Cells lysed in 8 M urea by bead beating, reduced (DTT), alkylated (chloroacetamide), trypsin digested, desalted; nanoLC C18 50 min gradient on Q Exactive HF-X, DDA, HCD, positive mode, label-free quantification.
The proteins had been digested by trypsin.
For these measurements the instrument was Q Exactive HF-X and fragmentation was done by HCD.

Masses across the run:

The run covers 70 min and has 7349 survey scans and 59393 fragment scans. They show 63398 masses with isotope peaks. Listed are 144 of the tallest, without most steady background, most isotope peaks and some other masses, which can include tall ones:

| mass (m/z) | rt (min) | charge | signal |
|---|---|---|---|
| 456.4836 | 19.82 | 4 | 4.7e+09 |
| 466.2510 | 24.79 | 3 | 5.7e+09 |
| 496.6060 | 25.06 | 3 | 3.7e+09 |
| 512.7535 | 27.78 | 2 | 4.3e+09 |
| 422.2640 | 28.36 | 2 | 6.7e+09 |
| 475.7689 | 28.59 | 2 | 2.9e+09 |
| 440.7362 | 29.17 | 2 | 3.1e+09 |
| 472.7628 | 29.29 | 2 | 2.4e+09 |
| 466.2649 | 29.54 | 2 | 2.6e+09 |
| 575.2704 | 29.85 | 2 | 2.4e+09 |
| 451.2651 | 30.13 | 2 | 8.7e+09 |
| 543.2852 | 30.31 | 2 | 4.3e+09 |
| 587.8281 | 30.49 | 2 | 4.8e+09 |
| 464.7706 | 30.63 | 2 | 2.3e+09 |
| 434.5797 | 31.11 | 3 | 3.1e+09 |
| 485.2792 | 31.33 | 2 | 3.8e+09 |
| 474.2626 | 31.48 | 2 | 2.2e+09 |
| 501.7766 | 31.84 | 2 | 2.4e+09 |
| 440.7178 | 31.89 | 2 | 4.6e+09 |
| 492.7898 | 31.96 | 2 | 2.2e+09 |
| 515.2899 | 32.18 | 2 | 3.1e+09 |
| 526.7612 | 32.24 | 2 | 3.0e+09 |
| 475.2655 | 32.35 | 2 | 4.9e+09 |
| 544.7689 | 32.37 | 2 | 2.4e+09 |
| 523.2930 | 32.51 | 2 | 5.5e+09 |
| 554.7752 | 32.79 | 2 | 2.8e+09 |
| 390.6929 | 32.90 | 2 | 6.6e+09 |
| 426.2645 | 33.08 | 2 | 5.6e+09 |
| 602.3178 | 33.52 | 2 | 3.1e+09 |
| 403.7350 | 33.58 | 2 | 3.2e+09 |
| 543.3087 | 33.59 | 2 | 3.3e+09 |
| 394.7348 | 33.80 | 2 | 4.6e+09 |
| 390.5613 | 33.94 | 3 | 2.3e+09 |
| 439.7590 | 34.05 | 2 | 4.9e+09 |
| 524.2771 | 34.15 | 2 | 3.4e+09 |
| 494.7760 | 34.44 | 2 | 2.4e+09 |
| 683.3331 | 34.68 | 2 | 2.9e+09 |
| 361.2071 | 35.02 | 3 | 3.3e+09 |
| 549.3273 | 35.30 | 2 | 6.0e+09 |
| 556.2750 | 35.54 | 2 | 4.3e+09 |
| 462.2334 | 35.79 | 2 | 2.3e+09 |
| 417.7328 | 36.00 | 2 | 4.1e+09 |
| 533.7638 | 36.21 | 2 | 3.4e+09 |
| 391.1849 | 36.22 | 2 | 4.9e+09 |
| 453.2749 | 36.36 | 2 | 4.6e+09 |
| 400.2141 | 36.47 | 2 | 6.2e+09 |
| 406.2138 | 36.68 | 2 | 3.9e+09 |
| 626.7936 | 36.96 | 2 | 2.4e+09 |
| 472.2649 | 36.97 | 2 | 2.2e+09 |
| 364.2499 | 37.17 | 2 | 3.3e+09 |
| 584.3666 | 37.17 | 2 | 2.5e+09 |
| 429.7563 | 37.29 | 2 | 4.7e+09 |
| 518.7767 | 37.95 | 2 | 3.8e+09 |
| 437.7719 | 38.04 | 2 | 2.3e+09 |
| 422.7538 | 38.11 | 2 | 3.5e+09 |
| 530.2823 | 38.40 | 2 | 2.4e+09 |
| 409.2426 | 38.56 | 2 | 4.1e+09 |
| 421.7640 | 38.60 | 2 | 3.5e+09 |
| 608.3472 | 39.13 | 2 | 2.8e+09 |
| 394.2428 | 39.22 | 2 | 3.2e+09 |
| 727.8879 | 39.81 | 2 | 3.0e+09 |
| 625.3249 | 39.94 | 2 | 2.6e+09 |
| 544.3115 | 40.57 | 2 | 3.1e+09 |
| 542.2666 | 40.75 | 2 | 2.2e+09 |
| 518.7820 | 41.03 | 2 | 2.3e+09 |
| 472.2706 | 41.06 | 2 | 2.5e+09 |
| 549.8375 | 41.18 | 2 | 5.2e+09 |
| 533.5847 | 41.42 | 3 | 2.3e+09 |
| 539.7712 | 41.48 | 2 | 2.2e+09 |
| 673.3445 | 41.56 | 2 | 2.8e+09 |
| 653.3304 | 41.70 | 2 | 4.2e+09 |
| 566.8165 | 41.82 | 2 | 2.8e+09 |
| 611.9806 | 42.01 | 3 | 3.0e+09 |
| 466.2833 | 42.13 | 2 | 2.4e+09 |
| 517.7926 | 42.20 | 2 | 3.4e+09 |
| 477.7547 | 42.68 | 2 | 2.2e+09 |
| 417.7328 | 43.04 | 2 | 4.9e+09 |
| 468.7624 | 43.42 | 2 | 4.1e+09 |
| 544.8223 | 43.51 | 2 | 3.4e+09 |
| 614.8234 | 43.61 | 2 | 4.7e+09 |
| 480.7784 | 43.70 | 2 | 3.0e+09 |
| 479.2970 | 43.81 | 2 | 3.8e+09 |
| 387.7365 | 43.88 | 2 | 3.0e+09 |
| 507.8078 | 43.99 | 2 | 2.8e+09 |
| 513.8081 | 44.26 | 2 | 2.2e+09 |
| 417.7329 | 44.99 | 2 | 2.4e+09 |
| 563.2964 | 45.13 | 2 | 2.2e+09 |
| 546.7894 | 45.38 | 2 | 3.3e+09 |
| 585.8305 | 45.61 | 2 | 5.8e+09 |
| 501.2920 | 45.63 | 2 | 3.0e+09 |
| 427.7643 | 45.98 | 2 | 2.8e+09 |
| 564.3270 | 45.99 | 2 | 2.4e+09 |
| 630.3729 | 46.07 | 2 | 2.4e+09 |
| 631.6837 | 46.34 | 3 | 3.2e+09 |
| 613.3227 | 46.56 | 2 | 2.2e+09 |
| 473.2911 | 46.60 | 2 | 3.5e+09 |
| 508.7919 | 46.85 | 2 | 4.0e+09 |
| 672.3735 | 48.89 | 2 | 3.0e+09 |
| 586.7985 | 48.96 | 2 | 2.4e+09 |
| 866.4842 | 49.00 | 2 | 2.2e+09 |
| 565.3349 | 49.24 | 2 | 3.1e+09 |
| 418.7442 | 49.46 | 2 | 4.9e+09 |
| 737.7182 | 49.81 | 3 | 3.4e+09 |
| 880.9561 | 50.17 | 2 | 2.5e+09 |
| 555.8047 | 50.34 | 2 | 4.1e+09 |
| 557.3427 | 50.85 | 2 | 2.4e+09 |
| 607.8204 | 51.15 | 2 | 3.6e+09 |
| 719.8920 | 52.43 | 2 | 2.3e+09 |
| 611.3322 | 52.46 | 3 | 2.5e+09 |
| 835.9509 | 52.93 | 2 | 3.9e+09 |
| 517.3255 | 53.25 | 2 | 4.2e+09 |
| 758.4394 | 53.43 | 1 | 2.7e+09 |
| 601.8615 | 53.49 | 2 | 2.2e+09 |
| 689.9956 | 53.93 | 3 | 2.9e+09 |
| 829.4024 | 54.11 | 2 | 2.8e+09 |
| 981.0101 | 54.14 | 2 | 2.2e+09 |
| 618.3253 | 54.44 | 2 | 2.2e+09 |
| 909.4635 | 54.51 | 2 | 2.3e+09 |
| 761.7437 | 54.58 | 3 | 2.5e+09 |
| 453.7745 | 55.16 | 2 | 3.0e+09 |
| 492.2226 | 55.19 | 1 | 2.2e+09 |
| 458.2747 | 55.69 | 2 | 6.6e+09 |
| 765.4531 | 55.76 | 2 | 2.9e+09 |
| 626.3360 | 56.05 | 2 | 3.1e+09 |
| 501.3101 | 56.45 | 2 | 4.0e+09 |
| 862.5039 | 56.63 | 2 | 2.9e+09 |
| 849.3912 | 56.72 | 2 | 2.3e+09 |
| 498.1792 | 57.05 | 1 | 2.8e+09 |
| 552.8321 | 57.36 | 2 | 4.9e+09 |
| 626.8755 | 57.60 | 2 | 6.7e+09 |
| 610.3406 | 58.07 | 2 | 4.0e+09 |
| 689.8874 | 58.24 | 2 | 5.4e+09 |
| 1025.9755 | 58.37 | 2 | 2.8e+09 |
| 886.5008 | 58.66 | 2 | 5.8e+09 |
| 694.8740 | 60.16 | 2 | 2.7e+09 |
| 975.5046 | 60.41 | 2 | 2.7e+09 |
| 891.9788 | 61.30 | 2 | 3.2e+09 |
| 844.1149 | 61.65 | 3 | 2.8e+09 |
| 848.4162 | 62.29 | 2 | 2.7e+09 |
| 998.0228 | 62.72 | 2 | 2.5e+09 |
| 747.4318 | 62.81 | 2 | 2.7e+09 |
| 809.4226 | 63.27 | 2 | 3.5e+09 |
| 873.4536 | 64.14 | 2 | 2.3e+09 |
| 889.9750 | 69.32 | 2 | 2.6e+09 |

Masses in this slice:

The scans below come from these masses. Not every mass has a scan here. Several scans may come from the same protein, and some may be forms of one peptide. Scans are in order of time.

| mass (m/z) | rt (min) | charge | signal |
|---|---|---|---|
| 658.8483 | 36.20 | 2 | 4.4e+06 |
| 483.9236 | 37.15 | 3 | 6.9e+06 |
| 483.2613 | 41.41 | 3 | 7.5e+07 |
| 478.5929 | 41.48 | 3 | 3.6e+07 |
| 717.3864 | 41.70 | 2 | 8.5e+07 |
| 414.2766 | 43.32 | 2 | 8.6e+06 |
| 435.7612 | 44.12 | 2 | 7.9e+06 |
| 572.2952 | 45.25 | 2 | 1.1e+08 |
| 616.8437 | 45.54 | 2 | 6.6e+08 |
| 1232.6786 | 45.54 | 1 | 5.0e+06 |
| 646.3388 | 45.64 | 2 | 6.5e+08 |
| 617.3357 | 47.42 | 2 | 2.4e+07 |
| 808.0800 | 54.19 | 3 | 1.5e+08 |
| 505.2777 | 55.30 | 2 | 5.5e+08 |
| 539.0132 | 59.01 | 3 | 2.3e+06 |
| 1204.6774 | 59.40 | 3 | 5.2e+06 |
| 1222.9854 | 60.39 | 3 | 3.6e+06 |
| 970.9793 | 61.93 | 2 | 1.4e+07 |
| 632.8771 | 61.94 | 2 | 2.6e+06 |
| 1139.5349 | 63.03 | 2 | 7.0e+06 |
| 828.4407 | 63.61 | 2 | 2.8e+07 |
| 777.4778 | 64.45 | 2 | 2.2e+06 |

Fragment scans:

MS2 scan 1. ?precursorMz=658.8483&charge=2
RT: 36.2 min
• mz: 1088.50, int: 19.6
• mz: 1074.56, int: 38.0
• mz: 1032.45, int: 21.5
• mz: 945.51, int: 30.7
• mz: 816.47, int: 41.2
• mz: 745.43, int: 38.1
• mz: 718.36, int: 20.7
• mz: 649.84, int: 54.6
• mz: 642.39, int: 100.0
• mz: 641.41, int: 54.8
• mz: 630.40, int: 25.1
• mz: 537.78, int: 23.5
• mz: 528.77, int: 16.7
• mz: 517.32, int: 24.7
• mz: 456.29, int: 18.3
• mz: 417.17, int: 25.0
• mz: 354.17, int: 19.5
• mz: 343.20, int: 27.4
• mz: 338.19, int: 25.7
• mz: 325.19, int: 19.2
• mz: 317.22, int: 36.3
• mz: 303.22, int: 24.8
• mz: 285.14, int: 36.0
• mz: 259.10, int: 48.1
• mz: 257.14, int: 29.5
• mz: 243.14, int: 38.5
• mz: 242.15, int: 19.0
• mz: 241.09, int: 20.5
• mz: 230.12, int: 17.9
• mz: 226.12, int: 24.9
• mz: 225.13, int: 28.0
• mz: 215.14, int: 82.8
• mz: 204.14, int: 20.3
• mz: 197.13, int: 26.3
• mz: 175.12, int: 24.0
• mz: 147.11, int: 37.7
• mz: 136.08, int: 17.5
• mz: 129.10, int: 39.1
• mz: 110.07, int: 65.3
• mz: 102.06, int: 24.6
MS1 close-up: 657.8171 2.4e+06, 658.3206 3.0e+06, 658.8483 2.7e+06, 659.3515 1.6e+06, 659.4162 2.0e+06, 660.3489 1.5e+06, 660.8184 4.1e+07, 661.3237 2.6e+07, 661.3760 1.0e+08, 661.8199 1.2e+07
Shortlist: {"ELEEADIVDRK": 0.99}
From: Helix-turn-helix transcriptional regulator (C122C_0039, A0A9Q3SVJ5)
Labelled peaks: a1 at 102.06; y1-H2O at 129.10; y1 at 147.11; a2 at 215.14; b2-H2O at 225.13; int(EE-H2O) at 241.09; b2 at 243.14; int(EE) at 259.10; y2 at 303.22; b3-H2O at 354.17; y4 at 517.32; y9-H2O(2+) at 528.77; y9(2+) at 537.78; y5 at 630.40; parent-H2O(2+) at 649.84; y6 at 745.43; y7 at 816.47; y8 at 945.51; y9 at 1074.56

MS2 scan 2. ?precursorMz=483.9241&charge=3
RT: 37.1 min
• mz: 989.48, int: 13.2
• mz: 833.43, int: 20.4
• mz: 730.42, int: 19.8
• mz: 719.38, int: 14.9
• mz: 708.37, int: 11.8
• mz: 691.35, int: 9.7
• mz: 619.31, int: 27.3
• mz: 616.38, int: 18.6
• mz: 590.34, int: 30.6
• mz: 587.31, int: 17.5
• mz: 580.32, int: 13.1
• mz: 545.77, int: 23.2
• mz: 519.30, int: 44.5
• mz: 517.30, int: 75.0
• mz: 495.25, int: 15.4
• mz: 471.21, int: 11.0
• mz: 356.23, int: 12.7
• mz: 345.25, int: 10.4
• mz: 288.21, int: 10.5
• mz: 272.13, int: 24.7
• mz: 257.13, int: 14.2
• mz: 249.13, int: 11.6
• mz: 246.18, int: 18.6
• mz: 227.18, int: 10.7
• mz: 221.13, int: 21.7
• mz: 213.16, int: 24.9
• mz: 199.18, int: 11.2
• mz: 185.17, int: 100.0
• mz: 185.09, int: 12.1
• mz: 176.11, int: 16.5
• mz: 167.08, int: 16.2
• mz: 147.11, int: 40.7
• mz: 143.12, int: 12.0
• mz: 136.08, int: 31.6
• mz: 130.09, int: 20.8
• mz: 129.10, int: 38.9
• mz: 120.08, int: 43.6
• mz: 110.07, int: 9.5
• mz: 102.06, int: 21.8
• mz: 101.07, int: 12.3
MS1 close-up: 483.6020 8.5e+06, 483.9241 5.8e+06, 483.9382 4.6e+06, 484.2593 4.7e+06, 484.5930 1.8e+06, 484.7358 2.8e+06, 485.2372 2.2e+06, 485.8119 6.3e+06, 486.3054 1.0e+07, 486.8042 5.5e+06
Shortlist: {"LVFTTEQHSIM[+15.9949]K": 0.90}
From: MFS transporter (KIJ07_04690, A0ABS7V2V4)
Labelled peaks: immonium Q at 101.07; immonium E at 102.06; immonium H at 110.07; immonium F at 120.08; y1-H2O at 129.10; y1-NH3 at 130.09; y1 at 147.11; a2 at 185.17; b2 at 213.16; y8(2+) at 495.25; y9(2+) at 545.77; y10-CH4SO(2+) at 587.31; y10(2+) at 619.31; y8 at 989.48

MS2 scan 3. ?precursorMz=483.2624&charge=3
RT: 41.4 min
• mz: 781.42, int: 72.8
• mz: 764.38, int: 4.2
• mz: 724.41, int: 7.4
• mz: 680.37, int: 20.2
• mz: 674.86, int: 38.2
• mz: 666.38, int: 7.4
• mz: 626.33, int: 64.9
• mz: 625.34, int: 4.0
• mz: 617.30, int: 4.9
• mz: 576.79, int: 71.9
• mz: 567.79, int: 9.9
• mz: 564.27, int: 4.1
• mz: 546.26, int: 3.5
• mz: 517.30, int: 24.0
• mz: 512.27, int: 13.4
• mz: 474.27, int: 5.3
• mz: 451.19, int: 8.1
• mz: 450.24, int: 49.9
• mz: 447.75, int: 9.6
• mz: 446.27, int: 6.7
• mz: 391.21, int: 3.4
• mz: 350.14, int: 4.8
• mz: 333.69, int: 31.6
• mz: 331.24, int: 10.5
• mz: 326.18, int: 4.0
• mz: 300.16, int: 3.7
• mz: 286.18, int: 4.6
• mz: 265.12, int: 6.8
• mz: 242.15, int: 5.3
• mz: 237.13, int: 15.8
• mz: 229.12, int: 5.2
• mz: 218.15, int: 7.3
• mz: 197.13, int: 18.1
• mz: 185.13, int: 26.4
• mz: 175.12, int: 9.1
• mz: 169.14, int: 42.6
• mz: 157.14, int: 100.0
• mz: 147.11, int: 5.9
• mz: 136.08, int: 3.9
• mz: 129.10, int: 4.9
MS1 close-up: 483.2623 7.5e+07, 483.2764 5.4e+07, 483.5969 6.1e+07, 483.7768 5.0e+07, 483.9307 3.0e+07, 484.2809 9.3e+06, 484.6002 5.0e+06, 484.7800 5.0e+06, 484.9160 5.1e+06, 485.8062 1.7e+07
Shortlist: {"VPVEEIDSTFRR": 0.99}
From: MFS transporter (KIJ07_04690, A0ABS7V2V4)
Labelled peaks: a2 at 169.14; y1 at 175.12; b2 at 197.13; int(VE) at 229.12; int(PVE) at 326.18; y5(2+) at 333.69; y6(2+) at 391.21; y7(2+) at 447.75; y11(3+) at 450.24; int(DSTF) at 451.19; y8(2+) at 512.27; y9-H2O(2+) at 567.79; y9(2+) at 576.79; y10(2+) at 626.33; y5 at 666.38; y11(2+) at 674.86

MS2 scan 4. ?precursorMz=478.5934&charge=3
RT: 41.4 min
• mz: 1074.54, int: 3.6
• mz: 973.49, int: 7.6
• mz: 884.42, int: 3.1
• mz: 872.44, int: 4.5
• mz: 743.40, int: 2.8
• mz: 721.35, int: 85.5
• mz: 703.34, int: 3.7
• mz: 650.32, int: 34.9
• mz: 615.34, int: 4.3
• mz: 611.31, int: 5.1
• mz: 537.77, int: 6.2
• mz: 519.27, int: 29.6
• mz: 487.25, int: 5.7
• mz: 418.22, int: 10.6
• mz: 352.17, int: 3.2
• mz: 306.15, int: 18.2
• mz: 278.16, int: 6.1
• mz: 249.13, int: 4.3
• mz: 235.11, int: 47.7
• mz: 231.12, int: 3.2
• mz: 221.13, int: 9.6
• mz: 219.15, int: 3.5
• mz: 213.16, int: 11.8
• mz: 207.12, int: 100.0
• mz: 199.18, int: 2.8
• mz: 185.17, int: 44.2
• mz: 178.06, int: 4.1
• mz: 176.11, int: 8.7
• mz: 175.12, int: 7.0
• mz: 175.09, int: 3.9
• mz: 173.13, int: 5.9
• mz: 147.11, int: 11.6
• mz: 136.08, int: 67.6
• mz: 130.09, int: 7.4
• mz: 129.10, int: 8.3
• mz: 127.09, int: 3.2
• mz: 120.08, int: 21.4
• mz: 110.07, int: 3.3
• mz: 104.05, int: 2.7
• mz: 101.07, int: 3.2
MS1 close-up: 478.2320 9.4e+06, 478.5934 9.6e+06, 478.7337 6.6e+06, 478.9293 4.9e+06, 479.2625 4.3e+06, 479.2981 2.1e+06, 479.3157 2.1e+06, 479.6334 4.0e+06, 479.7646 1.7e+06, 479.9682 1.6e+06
Against scan 2, the neutral mass is about 15.99 Da lighter. Recurring here: that scan's b2 and y1. Moved by the same mass, divided by the ion's charge: scan 2's y8 to 973.49, y8(2+) to 487.25, y9(2+) to 537.77, y10(2+) to 611.31.
Shortlist: {"LVFTTEQHSIMK": 0.99}
From: MFS transporter (KIJ07_04690, A0ABS7V2V4)
Labelled peaks: immonium Q at 101.07; immonium M at 104.05; immonium H at 110.07; immonium F at 120.08; y1-H2O at 129.10; y1-NH3 at 130.09; y1 at 147.11; a2 at 185.17; b2 at 213.16; y2 at 278.16; y8(2+) at 487.25; y9(2+) at 537.77; y10(2+) at 611.31; y5 at 615.34; y6 at 743.40; y7 at 872.44; y8 at 973.49; y9 at 1074.54
Probably mixed in: AYAMTGWR (2+), giving y1 at 175.12; b2 at 235.11; b3 at 306.15; y3 at 418.22; y4 at 519.27; y5 at 650.32; y6 at 721.35; y7 at 884.42

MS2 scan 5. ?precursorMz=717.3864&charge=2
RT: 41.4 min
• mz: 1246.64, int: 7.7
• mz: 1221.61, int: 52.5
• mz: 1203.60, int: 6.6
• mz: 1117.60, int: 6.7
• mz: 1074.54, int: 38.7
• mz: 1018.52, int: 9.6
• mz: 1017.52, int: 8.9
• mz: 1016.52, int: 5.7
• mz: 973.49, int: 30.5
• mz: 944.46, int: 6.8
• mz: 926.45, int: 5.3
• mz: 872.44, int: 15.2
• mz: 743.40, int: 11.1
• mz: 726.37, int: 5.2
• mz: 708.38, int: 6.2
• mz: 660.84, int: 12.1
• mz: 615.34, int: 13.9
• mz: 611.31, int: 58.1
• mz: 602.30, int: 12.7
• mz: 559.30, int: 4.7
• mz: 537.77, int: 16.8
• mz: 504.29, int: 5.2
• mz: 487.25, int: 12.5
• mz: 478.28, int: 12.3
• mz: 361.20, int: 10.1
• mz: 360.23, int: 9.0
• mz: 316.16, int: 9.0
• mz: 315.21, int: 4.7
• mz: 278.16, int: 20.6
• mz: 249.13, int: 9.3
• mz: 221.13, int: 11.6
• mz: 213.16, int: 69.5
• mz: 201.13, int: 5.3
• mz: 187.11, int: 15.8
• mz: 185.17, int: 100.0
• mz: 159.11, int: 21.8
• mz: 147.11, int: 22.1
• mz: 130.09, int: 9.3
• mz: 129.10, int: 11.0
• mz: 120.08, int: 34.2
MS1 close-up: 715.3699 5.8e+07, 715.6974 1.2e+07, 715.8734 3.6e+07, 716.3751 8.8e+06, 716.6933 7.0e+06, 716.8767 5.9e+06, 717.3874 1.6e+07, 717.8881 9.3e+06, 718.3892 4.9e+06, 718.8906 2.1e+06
Same neutral mass as scan 4, at another charge and at about the same time. Recurring here: that scan's y5, y6, y7, y8, y8(2+), y9, y9(2+) and y10(2+).
Shortlist: {"LVFTTEQHSIMK": 0.99}
From: MFS transporter (KIJ07_04690, A0ABS7V2V4)
Labelled peaks: immonium F at 120.08; y1-H2O at 129.10; y1-NH3 at 130.09; y1 at 147.11; a2 at 185.17; int(SI) at 201.13; b2 at 213.16; int(FT-CO) at 221.13; int(FT) at 249.13; y2 at 278.16; b3 at 360.23; y4 at 478.28; y8(2+) at 487.25; y9(2+) at 537.77; y10-H2O(2+) at 602.30; y10(2+) at 611.31; y5 at 615.34; y11(2+) at 660.84; parent-H2O(2+) at 708.38; y6-NH3 at 726.37; y6 at 743.40; y7 at 872.44; y8 at 973.49; y9 at 1074.54; y10-H2O at 1203.60; y10 at 1221.61

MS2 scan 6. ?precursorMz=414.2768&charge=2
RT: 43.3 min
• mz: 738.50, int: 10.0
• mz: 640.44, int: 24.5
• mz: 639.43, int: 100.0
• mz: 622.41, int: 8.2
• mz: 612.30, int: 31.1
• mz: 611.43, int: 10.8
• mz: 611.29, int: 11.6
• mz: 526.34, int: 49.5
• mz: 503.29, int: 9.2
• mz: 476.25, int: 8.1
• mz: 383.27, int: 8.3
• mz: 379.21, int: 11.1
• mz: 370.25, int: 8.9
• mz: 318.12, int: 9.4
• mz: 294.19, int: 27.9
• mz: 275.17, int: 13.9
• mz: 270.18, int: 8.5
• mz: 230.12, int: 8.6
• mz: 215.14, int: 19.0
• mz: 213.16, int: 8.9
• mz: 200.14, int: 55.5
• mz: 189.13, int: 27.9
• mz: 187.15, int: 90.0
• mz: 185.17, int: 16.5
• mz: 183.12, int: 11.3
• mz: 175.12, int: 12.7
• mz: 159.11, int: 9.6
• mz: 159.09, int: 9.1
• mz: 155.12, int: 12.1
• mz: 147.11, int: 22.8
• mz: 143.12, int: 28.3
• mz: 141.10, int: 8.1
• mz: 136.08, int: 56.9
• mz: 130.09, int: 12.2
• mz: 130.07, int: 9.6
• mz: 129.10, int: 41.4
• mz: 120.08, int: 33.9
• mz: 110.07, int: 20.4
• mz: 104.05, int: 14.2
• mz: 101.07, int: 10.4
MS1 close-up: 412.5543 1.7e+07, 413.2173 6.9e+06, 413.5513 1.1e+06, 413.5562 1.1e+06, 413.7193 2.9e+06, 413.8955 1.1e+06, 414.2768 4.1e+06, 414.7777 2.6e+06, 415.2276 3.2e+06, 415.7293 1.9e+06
Shortlist: {"KQLGVLVA": 0.95}
From: MFS transporter (KIJ07_04690, A0ABS7V2V4)
Labelled peaks: immonium Q at 101.07; y2 at 189.13; int(LGV) at 270.18; b3 at 370.25; y4-H2O at 383.27; b5 at 526.34; a6 at 611.43; b6 at 639.43; b7 at 738.50

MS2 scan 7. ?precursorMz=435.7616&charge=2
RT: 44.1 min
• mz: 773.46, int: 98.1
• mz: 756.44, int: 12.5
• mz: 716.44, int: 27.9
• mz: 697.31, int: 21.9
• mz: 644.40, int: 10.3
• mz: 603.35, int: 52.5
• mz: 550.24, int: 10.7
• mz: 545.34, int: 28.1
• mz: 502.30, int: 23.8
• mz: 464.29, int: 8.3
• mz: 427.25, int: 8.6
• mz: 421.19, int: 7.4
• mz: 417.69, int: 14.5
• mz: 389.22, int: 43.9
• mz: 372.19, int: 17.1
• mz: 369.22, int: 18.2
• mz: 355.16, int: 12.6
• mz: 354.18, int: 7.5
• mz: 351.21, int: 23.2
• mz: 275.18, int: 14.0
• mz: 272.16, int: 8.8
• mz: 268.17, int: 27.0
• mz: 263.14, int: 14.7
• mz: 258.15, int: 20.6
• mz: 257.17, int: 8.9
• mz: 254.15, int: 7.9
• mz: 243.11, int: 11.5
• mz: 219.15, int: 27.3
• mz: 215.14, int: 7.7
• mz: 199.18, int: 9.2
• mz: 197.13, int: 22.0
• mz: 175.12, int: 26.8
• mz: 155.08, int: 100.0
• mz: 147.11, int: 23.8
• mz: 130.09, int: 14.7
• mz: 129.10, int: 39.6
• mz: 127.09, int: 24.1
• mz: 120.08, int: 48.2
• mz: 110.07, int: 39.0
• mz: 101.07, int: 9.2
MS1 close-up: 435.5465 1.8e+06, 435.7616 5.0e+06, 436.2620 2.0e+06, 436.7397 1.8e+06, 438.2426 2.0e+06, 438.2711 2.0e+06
Shortlist: {"AVPTQQVK": 0.20, "AVPTQVQK": 0.05, "none of these": 0.75}
These differ by one swap of neighbours.
From: XRE family transcriptional regulator (CKN69_06630, A0A7Z8G5Q8, Carnobacterium divergens), if the peptide is right
Labelled peaks for the first candidate: immonium Q at 101.07; y1-H2O at 129.10; y1-NH3 at 130.09; y1 at 147.11; b3 at 268.17; b4-H2O at 351.21; b4 at 369.22; y4 at 502.30; y5 at 603.35

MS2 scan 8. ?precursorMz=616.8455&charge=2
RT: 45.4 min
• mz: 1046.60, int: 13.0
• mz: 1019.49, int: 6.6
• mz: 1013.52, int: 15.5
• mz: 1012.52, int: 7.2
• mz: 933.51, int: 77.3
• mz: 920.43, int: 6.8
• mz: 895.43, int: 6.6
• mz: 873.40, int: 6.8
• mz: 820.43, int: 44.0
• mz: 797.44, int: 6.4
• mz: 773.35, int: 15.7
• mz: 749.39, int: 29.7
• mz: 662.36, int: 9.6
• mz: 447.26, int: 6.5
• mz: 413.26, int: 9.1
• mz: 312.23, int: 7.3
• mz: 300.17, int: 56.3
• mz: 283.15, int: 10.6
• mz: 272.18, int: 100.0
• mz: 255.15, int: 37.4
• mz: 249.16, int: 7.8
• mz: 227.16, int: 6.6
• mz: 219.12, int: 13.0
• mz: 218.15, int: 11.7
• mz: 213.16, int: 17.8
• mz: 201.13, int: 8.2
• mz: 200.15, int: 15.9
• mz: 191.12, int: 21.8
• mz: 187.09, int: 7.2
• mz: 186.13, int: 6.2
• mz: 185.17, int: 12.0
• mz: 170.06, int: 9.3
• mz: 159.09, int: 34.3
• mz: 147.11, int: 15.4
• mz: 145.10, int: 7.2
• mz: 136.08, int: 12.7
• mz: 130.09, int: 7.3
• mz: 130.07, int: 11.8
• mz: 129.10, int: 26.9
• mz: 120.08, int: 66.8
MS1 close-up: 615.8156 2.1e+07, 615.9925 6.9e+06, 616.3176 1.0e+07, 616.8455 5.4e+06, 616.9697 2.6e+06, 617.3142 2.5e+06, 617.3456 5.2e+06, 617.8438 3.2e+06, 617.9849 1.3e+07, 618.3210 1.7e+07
Shortlist: {"WLLASTNSNVK": 0.99}
From: MFS transporter (KIJ07_04690, A0ABS7V2V4)
Labelled peaks: y1-H2O at 129.10; y1-NH3 at 130.09; y1 at 147.11; immonium W at 159.09; a2 at 272.18; b2 at 300.17; b3 at 413.26; y4 at 447.26; y6 at 662.36; y7 at 749.39; y8 at 820.43; y9 at 933.51; y10 at 1046.60
Probably mixed in: VIVFPEGEDAR (2+), giving b2 at 213.16; b3 at 312.23; y7 at 773.35; y8 at 920.43; y9 at 1019.49

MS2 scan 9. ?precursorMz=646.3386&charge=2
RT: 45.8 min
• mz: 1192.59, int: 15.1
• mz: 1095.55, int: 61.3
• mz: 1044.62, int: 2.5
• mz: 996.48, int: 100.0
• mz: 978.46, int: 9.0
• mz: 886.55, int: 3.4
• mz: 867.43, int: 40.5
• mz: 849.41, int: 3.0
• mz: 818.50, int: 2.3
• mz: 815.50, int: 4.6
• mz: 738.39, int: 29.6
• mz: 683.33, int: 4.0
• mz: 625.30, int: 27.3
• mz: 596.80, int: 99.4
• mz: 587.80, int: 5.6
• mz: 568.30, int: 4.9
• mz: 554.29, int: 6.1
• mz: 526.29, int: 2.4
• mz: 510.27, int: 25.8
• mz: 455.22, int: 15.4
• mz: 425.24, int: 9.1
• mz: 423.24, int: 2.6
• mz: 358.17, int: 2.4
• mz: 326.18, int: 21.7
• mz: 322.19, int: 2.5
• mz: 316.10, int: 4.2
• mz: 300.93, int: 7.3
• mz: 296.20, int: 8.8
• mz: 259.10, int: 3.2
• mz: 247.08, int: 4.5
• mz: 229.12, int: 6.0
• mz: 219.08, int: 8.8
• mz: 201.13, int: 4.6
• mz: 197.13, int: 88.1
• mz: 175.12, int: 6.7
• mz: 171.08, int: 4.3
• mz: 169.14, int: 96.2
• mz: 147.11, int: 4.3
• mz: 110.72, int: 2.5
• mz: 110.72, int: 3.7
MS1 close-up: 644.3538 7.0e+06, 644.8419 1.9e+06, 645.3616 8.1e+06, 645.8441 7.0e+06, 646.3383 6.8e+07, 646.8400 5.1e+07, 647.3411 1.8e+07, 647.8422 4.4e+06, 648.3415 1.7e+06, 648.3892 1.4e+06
Against scan 3, the neutral mass is about 156.10 Da lighter. Shared peaks include scan 3's b2 and y1. Shifted by that mass, divided by the ion's charge: scan 3's y5 to 510.27 (y4 here), y11(2+) to 596.80 (y10(2+) here).
Shortlist: {"VPVEEIDSTFR": 0.99}
From: MFS transporter (KIJ07_04690, A0ABS7V2V4)
Labelled peaks: a2 at 169.14; y1 at 175.12; b2 at 197.13; int(VE-CO) at 201.13; int(VE) at 229.12; int(EE) at 259.10; b3 at 296.20; y2 at 322.19; int(PVE) at 326.18; int(VEE) at 358.17; y3 at 423.24; b4 at 425.24; int(PVEE) at 455.22; y4 at 510.27; b5 at 554.29; int(PVEEI) at 568.30; y10-H2O(2+) at 587.80; y10(2+) at 596.80; y5 at 625.30; y6 at 738.39; y7 at 867.43; y8-H2O at 978.46; y8 at 996.48; y9 at 1095.55; y10 at 1192.59

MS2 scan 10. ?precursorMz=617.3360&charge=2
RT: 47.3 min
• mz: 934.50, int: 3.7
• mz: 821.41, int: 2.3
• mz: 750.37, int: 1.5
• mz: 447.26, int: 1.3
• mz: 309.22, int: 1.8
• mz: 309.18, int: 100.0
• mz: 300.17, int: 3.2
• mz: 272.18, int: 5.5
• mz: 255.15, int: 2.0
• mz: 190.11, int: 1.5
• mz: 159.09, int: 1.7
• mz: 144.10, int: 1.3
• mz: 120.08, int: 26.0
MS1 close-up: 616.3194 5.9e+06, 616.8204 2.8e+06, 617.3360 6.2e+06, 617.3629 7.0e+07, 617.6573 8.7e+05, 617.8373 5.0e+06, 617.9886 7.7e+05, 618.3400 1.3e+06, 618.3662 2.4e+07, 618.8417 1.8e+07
Compared with scan 8, this peptide measures about 0.98 Da heavier. Recurring here: that scan's b2 and y4. Shifted by that mass: scan 8's y7 to 750.37, y8 to 821.41, y9 to 934.50.
Shortlist: {"WLLASTN[+0.9840]SNVK": 0.85, "none of these": 0.15}
From: MFS transporter (KIJ07_04690, A0ABS7V2V4)
Labelled peaks: immonium W at 159.09; a2 at 272.18; b2 at 300.17; y4 at 447.26; y7 at 750.37; y8 at 821.41; y9 at 934.50

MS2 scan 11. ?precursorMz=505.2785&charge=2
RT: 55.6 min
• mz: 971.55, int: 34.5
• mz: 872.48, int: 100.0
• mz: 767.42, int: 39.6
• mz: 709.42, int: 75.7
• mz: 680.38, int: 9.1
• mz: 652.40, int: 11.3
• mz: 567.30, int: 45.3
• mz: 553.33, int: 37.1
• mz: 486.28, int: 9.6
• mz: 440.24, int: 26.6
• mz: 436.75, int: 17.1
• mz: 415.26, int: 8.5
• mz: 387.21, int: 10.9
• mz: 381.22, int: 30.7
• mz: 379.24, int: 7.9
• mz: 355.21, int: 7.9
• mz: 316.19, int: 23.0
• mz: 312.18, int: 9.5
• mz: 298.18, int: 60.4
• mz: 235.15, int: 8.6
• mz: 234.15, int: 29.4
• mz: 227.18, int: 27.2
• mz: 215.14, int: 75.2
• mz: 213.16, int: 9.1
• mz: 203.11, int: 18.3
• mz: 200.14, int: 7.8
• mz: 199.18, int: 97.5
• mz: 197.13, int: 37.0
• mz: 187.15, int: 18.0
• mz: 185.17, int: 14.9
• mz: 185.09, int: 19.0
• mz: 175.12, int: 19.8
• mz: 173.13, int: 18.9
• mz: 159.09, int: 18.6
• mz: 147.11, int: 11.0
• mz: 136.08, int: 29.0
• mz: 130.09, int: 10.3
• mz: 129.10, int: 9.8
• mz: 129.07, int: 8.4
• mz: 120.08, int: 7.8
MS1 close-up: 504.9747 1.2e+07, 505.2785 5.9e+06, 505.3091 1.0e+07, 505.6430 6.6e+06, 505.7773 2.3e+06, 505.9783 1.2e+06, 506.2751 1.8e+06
Shortlist: {"EISLWFSK": 0.99}
From: MFS transporter (KIJ07_04690, A0ABS7V2V4)
Labelled peaks: immonium F at 120.08; y1-H2O at 129.10; y1-NH3 at 130.09; y1 at 147.11; immonium W at 159.09; a2 at 215.14; y2 at 234.15; y3 at 381.22; int(SLW) at 387.21; y4 at 567.30; y5 at 680.38; y6 at 767.42
Probably mixed in: LLTTLVYGVIQHR (3+), giving y1 at 175.12; b2 at 227.18; y2 at 312.18; y3 at 440.24; y4 at 553.33; y5 at 652.40; y6 at 709.42; y7 at 872.48; y8 at 971.55

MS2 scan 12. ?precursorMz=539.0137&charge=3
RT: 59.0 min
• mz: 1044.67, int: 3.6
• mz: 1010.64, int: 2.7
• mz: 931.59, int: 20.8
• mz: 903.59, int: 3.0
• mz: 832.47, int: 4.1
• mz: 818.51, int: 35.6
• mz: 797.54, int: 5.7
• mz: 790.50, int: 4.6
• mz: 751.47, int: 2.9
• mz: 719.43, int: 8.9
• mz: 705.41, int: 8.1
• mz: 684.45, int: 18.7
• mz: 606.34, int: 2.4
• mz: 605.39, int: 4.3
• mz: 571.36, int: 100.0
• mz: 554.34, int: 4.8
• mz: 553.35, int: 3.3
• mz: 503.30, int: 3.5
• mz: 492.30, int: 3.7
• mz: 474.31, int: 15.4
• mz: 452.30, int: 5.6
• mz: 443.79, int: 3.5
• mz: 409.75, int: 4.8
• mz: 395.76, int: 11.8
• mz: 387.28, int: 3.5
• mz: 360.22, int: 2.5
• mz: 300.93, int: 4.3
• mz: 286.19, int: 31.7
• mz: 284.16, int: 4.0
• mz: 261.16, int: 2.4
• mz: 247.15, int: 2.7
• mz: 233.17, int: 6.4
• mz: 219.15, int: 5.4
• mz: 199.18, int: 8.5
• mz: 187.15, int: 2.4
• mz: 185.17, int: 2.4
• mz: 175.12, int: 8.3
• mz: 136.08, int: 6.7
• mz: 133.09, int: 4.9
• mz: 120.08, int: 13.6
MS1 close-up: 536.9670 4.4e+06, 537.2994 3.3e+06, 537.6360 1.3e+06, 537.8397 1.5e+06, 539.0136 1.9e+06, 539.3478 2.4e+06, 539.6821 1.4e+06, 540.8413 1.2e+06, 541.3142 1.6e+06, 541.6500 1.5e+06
Shortlist: {"IGIAHLNVLLPSVIR": 0.99}
From: Cyanate permease (C122C_0259, A0A9Q3XSX7)
Labelled peaks: y1 at 175.12; int(PSV) at 284.16; y5(2+) at 286.19; b7(2+) at 360.22; y3 at 387.28; b8(2+) at 409.75; y4 at 474.31; b5 at 492.30; y5-H2O at 553.35; y5-NH3 at 554.34; y5 at 571.36; b6 at 605.39; y6 at 684.45; b7 at 719.43; y14(2+) at 751.47; a8 at 790.50; y7 at 797.54; b8 at 818.51; a9 at 903.59; b9 at 931.59; y9 at 1010.64; b10 at 1044.67

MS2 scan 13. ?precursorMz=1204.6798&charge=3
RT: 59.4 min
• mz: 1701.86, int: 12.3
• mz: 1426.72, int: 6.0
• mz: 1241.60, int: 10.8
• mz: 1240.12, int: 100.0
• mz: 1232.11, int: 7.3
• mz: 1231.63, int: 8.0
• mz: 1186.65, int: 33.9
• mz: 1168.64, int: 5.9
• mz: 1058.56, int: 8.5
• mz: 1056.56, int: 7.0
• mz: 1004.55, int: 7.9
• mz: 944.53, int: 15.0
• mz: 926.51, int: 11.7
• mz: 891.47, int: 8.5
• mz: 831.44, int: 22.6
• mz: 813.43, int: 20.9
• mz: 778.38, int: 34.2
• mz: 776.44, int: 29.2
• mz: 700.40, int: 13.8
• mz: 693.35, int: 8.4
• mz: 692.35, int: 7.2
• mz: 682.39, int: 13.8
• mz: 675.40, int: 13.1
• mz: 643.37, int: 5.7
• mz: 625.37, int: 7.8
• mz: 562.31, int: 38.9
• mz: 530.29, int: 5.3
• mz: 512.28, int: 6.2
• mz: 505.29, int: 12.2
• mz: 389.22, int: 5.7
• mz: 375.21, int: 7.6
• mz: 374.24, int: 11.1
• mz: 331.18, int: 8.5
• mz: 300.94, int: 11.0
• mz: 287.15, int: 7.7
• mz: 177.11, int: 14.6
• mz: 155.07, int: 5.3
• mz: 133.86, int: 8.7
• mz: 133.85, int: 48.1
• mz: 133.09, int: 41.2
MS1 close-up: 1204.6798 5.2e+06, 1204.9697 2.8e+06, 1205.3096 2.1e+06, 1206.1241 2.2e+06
Shortlist: unassigned

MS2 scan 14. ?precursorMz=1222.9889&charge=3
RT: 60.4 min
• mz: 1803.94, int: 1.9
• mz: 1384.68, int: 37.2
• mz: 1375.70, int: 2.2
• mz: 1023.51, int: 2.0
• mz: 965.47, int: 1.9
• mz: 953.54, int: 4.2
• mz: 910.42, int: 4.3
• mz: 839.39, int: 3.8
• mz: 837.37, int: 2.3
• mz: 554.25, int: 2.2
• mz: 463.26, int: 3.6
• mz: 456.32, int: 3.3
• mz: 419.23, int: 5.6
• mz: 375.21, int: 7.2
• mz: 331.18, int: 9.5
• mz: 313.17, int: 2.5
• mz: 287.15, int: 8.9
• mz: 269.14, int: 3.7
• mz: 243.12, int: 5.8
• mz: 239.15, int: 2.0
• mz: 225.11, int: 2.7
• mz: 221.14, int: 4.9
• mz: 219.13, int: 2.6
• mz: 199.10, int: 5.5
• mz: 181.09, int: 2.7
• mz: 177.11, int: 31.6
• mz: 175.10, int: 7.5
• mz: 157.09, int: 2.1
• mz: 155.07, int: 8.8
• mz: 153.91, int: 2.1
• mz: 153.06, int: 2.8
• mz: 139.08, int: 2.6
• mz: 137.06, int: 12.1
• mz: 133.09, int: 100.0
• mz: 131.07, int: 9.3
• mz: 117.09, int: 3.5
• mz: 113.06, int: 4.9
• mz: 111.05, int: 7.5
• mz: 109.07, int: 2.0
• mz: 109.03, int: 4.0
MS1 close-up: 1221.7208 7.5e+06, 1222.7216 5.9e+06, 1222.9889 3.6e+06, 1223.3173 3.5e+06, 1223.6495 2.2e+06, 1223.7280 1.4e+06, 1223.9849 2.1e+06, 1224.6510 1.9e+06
Shortlist: none found

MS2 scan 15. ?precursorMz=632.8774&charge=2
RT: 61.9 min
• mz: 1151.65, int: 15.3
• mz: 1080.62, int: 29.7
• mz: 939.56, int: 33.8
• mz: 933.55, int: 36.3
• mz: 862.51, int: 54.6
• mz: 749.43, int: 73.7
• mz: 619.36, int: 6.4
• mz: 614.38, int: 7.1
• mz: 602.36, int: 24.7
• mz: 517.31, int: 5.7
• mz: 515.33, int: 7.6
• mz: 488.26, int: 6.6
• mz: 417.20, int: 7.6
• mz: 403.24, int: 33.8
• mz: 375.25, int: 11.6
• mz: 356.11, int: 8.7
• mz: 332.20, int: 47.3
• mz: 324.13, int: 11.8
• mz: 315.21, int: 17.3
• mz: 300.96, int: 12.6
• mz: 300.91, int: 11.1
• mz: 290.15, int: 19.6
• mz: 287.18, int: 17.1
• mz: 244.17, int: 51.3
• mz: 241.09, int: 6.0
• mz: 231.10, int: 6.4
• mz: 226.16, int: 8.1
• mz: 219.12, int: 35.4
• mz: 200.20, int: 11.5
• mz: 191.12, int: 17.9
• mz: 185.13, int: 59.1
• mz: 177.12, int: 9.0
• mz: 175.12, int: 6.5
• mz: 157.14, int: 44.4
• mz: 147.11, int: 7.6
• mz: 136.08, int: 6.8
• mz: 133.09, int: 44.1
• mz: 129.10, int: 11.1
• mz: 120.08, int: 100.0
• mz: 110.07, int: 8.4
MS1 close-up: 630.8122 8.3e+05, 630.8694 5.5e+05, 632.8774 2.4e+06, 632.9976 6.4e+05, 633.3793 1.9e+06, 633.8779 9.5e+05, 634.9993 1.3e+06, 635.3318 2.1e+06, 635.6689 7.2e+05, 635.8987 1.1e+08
Shortlist: {"IAFALFSSLAPK": 0.50, "IAFAIFSSLAPK": 0.50}
I/L variants: identical fragment masses.
From: Cyanate permease (C122C_0259, A0A9Q3XSX7)
Labelled peaks for the first candidate: immonium F at 120.08; y1-H2O at 129.10; y1 at 147.11; a2 at 157.14; b2 at 185.13; int(AF-CO) at 191.12; int(AF) at 219.12; y2-H2O at 226.16; y2 at 244.17; int(AFA) at 290.15; y3 at 315.21; b3 at 332.20; b4 at 403.24; y5 at 515.33; y6 at 602.36; y7 at 749.43; y8 at 862.51; y9 at 933.55; y10 at 1080.62; y11 at 1151.65

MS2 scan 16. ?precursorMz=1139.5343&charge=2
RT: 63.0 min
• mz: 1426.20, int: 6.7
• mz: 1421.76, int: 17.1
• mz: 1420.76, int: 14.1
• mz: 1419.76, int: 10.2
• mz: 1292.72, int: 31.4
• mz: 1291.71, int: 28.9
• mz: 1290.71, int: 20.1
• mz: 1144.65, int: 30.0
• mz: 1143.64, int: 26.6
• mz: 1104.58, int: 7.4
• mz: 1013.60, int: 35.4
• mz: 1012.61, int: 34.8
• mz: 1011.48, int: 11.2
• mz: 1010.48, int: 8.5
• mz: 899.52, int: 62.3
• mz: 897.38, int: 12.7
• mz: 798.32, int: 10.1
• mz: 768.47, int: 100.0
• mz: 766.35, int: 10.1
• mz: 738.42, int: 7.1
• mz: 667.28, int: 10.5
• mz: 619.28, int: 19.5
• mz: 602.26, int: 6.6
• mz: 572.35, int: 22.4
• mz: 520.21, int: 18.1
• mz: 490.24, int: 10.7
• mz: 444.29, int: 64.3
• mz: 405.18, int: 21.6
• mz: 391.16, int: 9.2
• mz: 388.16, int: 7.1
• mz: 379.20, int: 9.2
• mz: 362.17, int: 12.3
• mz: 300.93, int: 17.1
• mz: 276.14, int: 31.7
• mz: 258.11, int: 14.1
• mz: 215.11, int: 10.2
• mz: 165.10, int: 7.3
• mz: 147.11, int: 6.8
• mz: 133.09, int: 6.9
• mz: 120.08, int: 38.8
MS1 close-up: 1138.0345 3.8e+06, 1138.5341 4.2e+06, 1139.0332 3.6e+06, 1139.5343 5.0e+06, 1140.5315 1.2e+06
Shortlist: none found

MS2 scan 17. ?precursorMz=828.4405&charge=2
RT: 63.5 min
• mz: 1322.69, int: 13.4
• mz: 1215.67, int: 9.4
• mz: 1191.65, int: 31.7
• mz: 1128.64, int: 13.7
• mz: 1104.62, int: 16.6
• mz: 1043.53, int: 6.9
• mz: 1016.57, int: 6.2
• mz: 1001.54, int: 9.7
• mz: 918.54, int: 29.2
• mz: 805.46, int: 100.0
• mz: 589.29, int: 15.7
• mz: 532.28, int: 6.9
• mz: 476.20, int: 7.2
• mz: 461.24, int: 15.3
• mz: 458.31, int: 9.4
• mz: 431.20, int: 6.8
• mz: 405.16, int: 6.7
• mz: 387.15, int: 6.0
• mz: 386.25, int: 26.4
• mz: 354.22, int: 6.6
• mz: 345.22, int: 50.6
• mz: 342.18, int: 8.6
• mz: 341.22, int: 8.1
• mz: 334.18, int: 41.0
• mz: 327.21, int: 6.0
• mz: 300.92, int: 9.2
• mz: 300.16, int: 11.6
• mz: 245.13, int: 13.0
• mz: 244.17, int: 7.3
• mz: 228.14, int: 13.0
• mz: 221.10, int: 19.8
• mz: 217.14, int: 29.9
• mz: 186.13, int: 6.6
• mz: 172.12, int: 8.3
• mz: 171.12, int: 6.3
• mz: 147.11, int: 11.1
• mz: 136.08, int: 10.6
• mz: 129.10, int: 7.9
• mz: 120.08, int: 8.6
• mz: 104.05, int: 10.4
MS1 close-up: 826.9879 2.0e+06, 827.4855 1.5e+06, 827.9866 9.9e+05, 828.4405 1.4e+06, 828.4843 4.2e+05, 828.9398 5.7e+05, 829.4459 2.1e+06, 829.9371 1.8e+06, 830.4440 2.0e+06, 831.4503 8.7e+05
Shortlist: {"YGIMSWIPSYLPTK": 0.99}
From: MFS transporter (KIJ07_04690, A0ABS7V2V4)
Labelled peaks: immonium M at 104.05; y1-H2O at 129.10; immonium Y at 136.08; y1 at 147.11; int(GI) at 171.12; int(IM-CO) at 217.14; b2 at 221.10; int(IM) at 245.13; y3-H2O at 327.21; b3 at 334.18; y3 at 345.22; int(MSW-H2O) at 387.15; int(MSW) at 405.16; y4 at 458.31; int(IPSY) at 461.24; y7 at 805.46; y8 at 918.54; y9 at 1104.62; y10 at 1191.65; y11 at 1322.69

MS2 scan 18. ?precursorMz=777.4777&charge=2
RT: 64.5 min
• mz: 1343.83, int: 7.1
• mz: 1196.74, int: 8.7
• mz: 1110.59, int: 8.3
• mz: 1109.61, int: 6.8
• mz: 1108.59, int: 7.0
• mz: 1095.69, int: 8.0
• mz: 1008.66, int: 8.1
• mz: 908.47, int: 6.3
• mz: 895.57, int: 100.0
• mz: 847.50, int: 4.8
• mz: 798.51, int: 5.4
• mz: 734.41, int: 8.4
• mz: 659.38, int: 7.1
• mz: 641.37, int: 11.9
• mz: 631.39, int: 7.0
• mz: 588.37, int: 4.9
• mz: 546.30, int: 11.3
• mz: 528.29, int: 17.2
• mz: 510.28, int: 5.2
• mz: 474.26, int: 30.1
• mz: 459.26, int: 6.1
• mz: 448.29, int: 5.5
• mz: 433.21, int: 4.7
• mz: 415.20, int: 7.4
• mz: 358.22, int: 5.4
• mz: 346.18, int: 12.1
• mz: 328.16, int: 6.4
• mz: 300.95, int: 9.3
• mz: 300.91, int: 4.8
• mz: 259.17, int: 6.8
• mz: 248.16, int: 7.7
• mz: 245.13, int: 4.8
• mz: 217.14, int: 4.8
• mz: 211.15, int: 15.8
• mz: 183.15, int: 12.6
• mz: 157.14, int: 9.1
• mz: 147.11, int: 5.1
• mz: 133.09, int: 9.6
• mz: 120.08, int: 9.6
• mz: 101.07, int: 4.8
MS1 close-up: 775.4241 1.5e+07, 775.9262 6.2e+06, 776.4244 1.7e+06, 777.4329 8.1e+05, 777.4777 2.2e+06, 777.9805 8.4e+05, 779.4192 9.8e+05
Shortlist: {"LPFTSIPPILGSIAK": 0.99}
From: Cyanate permease (C122C_0259, A0A9Q3XSX7)
Labelled peaks: immonium F at 120.08; y1 at 147.11; a2 at 183.15; b2 at 211.15; int(PF-CO) at 217.14; int(PF) at 245.13; int(PFT) at 346.18; b3 at 358.22; int(PFTS) at 433.21; y9(2+) at 448.29; b4 at 459.26; b5-H2O at 528.29; b5 at 546.30; y6 at 588.37; b6-H2O at 641.37; b6 at 659.38; y8 at 798.51; y9 at 895.57; y10 at 1008.66; y11 at 1095.69; y12 at 1196.74

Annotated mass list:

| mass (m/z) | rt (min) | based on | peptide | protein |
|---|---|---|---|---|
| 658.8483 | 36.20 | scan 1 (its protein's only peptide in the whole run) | ELEEADIVDRK | Helix-turn-helix transcriptional regulator (A0A9Q3SVJ5) (rests on one peptide) |
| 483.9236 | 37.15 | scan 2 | LVFTTEQHSIM[+15.9949]K | MFS transporter (A0ABS7V2V4) |
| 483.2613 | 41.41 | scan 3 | VPVEEIDSTFRR | MFS transporter (A0ABS7V2V4) |
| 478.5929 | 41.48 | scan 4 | LVFTTEQHSIMK | MFS transporter (A0ABS7V2V4) |
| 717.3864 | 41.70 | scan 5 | LVFTTEQHSIMK | MFS transporter (A0ABS7V2V4) |
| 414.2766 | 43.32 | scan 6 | KQLGVLVA | MFS transporter (A0ABS7V2V4) |
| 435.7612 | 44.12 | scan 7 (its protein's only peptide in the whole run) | AVPTQQVK (only a guess) | XRE family transcriptional regulator (A0A7Z8G5Q8), if the peptide is right (rests on one peptide) |
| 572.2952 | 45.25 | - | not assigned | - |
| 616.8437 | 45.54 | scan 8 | WLLASTNSNVK | MFS transporter (A0ABS7V2V4) |
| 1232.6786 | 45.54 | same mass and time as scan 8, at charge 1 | WLLASTNSNVK | MFS transporter (A0ABS7V2V4) |
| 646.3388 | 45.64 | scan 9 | VPVEEIDSTFR | MFS transporter (A0ABS7V2V4) |
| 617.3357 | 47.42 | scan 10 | WLLASTN[+0.9840]SNVK | MFS transporter (A0ABS7V2V4) |
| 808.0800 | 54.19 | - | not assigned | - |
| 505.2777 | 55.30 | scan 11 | EISLWFSK | MFS transporter (A0ABS7V2V4) |
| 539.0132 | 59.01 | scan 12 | IGIAHLNVLLPSVIR | Cyanate permease (A0A9Q3XSX7) |
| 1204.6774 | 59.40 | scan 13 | not assigned | - |
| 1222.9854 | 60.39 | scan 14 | not assigned | - |
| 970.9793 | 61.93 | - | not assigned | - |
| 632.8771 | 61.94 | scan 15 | IAFALFSSLAPK (I or L uncertain) | Cyanate permease (A0A9Q3XSX7) |
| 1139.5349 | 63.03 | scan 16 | not assigned | - |
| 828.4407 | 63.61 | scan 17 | YGIMSWIPSYLPTK | MFS transporter (A0ABS7V2V4) |
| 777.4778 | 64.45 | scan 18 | LPFTSIPPILGSIAK | Cyanate permease (A0A9Q3XSX7) |

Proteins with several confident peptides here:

- Scans 2, 3, 4, 5, 6, 8, 9, 10, 11 and 17: 7 peptides of MFS transporter (KIJ07_04690, A0ABS7V2V4). These scans cover residues 4-34, 47-58, 142-149 and 273-286 of its 453 residues.
- Scans 12, 15 and 18: 3 peptides of Cyanate permease (C122C_0259, A0A9Q3XSX7). These scans cover residues 22-36, 54-65 and 106-120 of its 396 residues.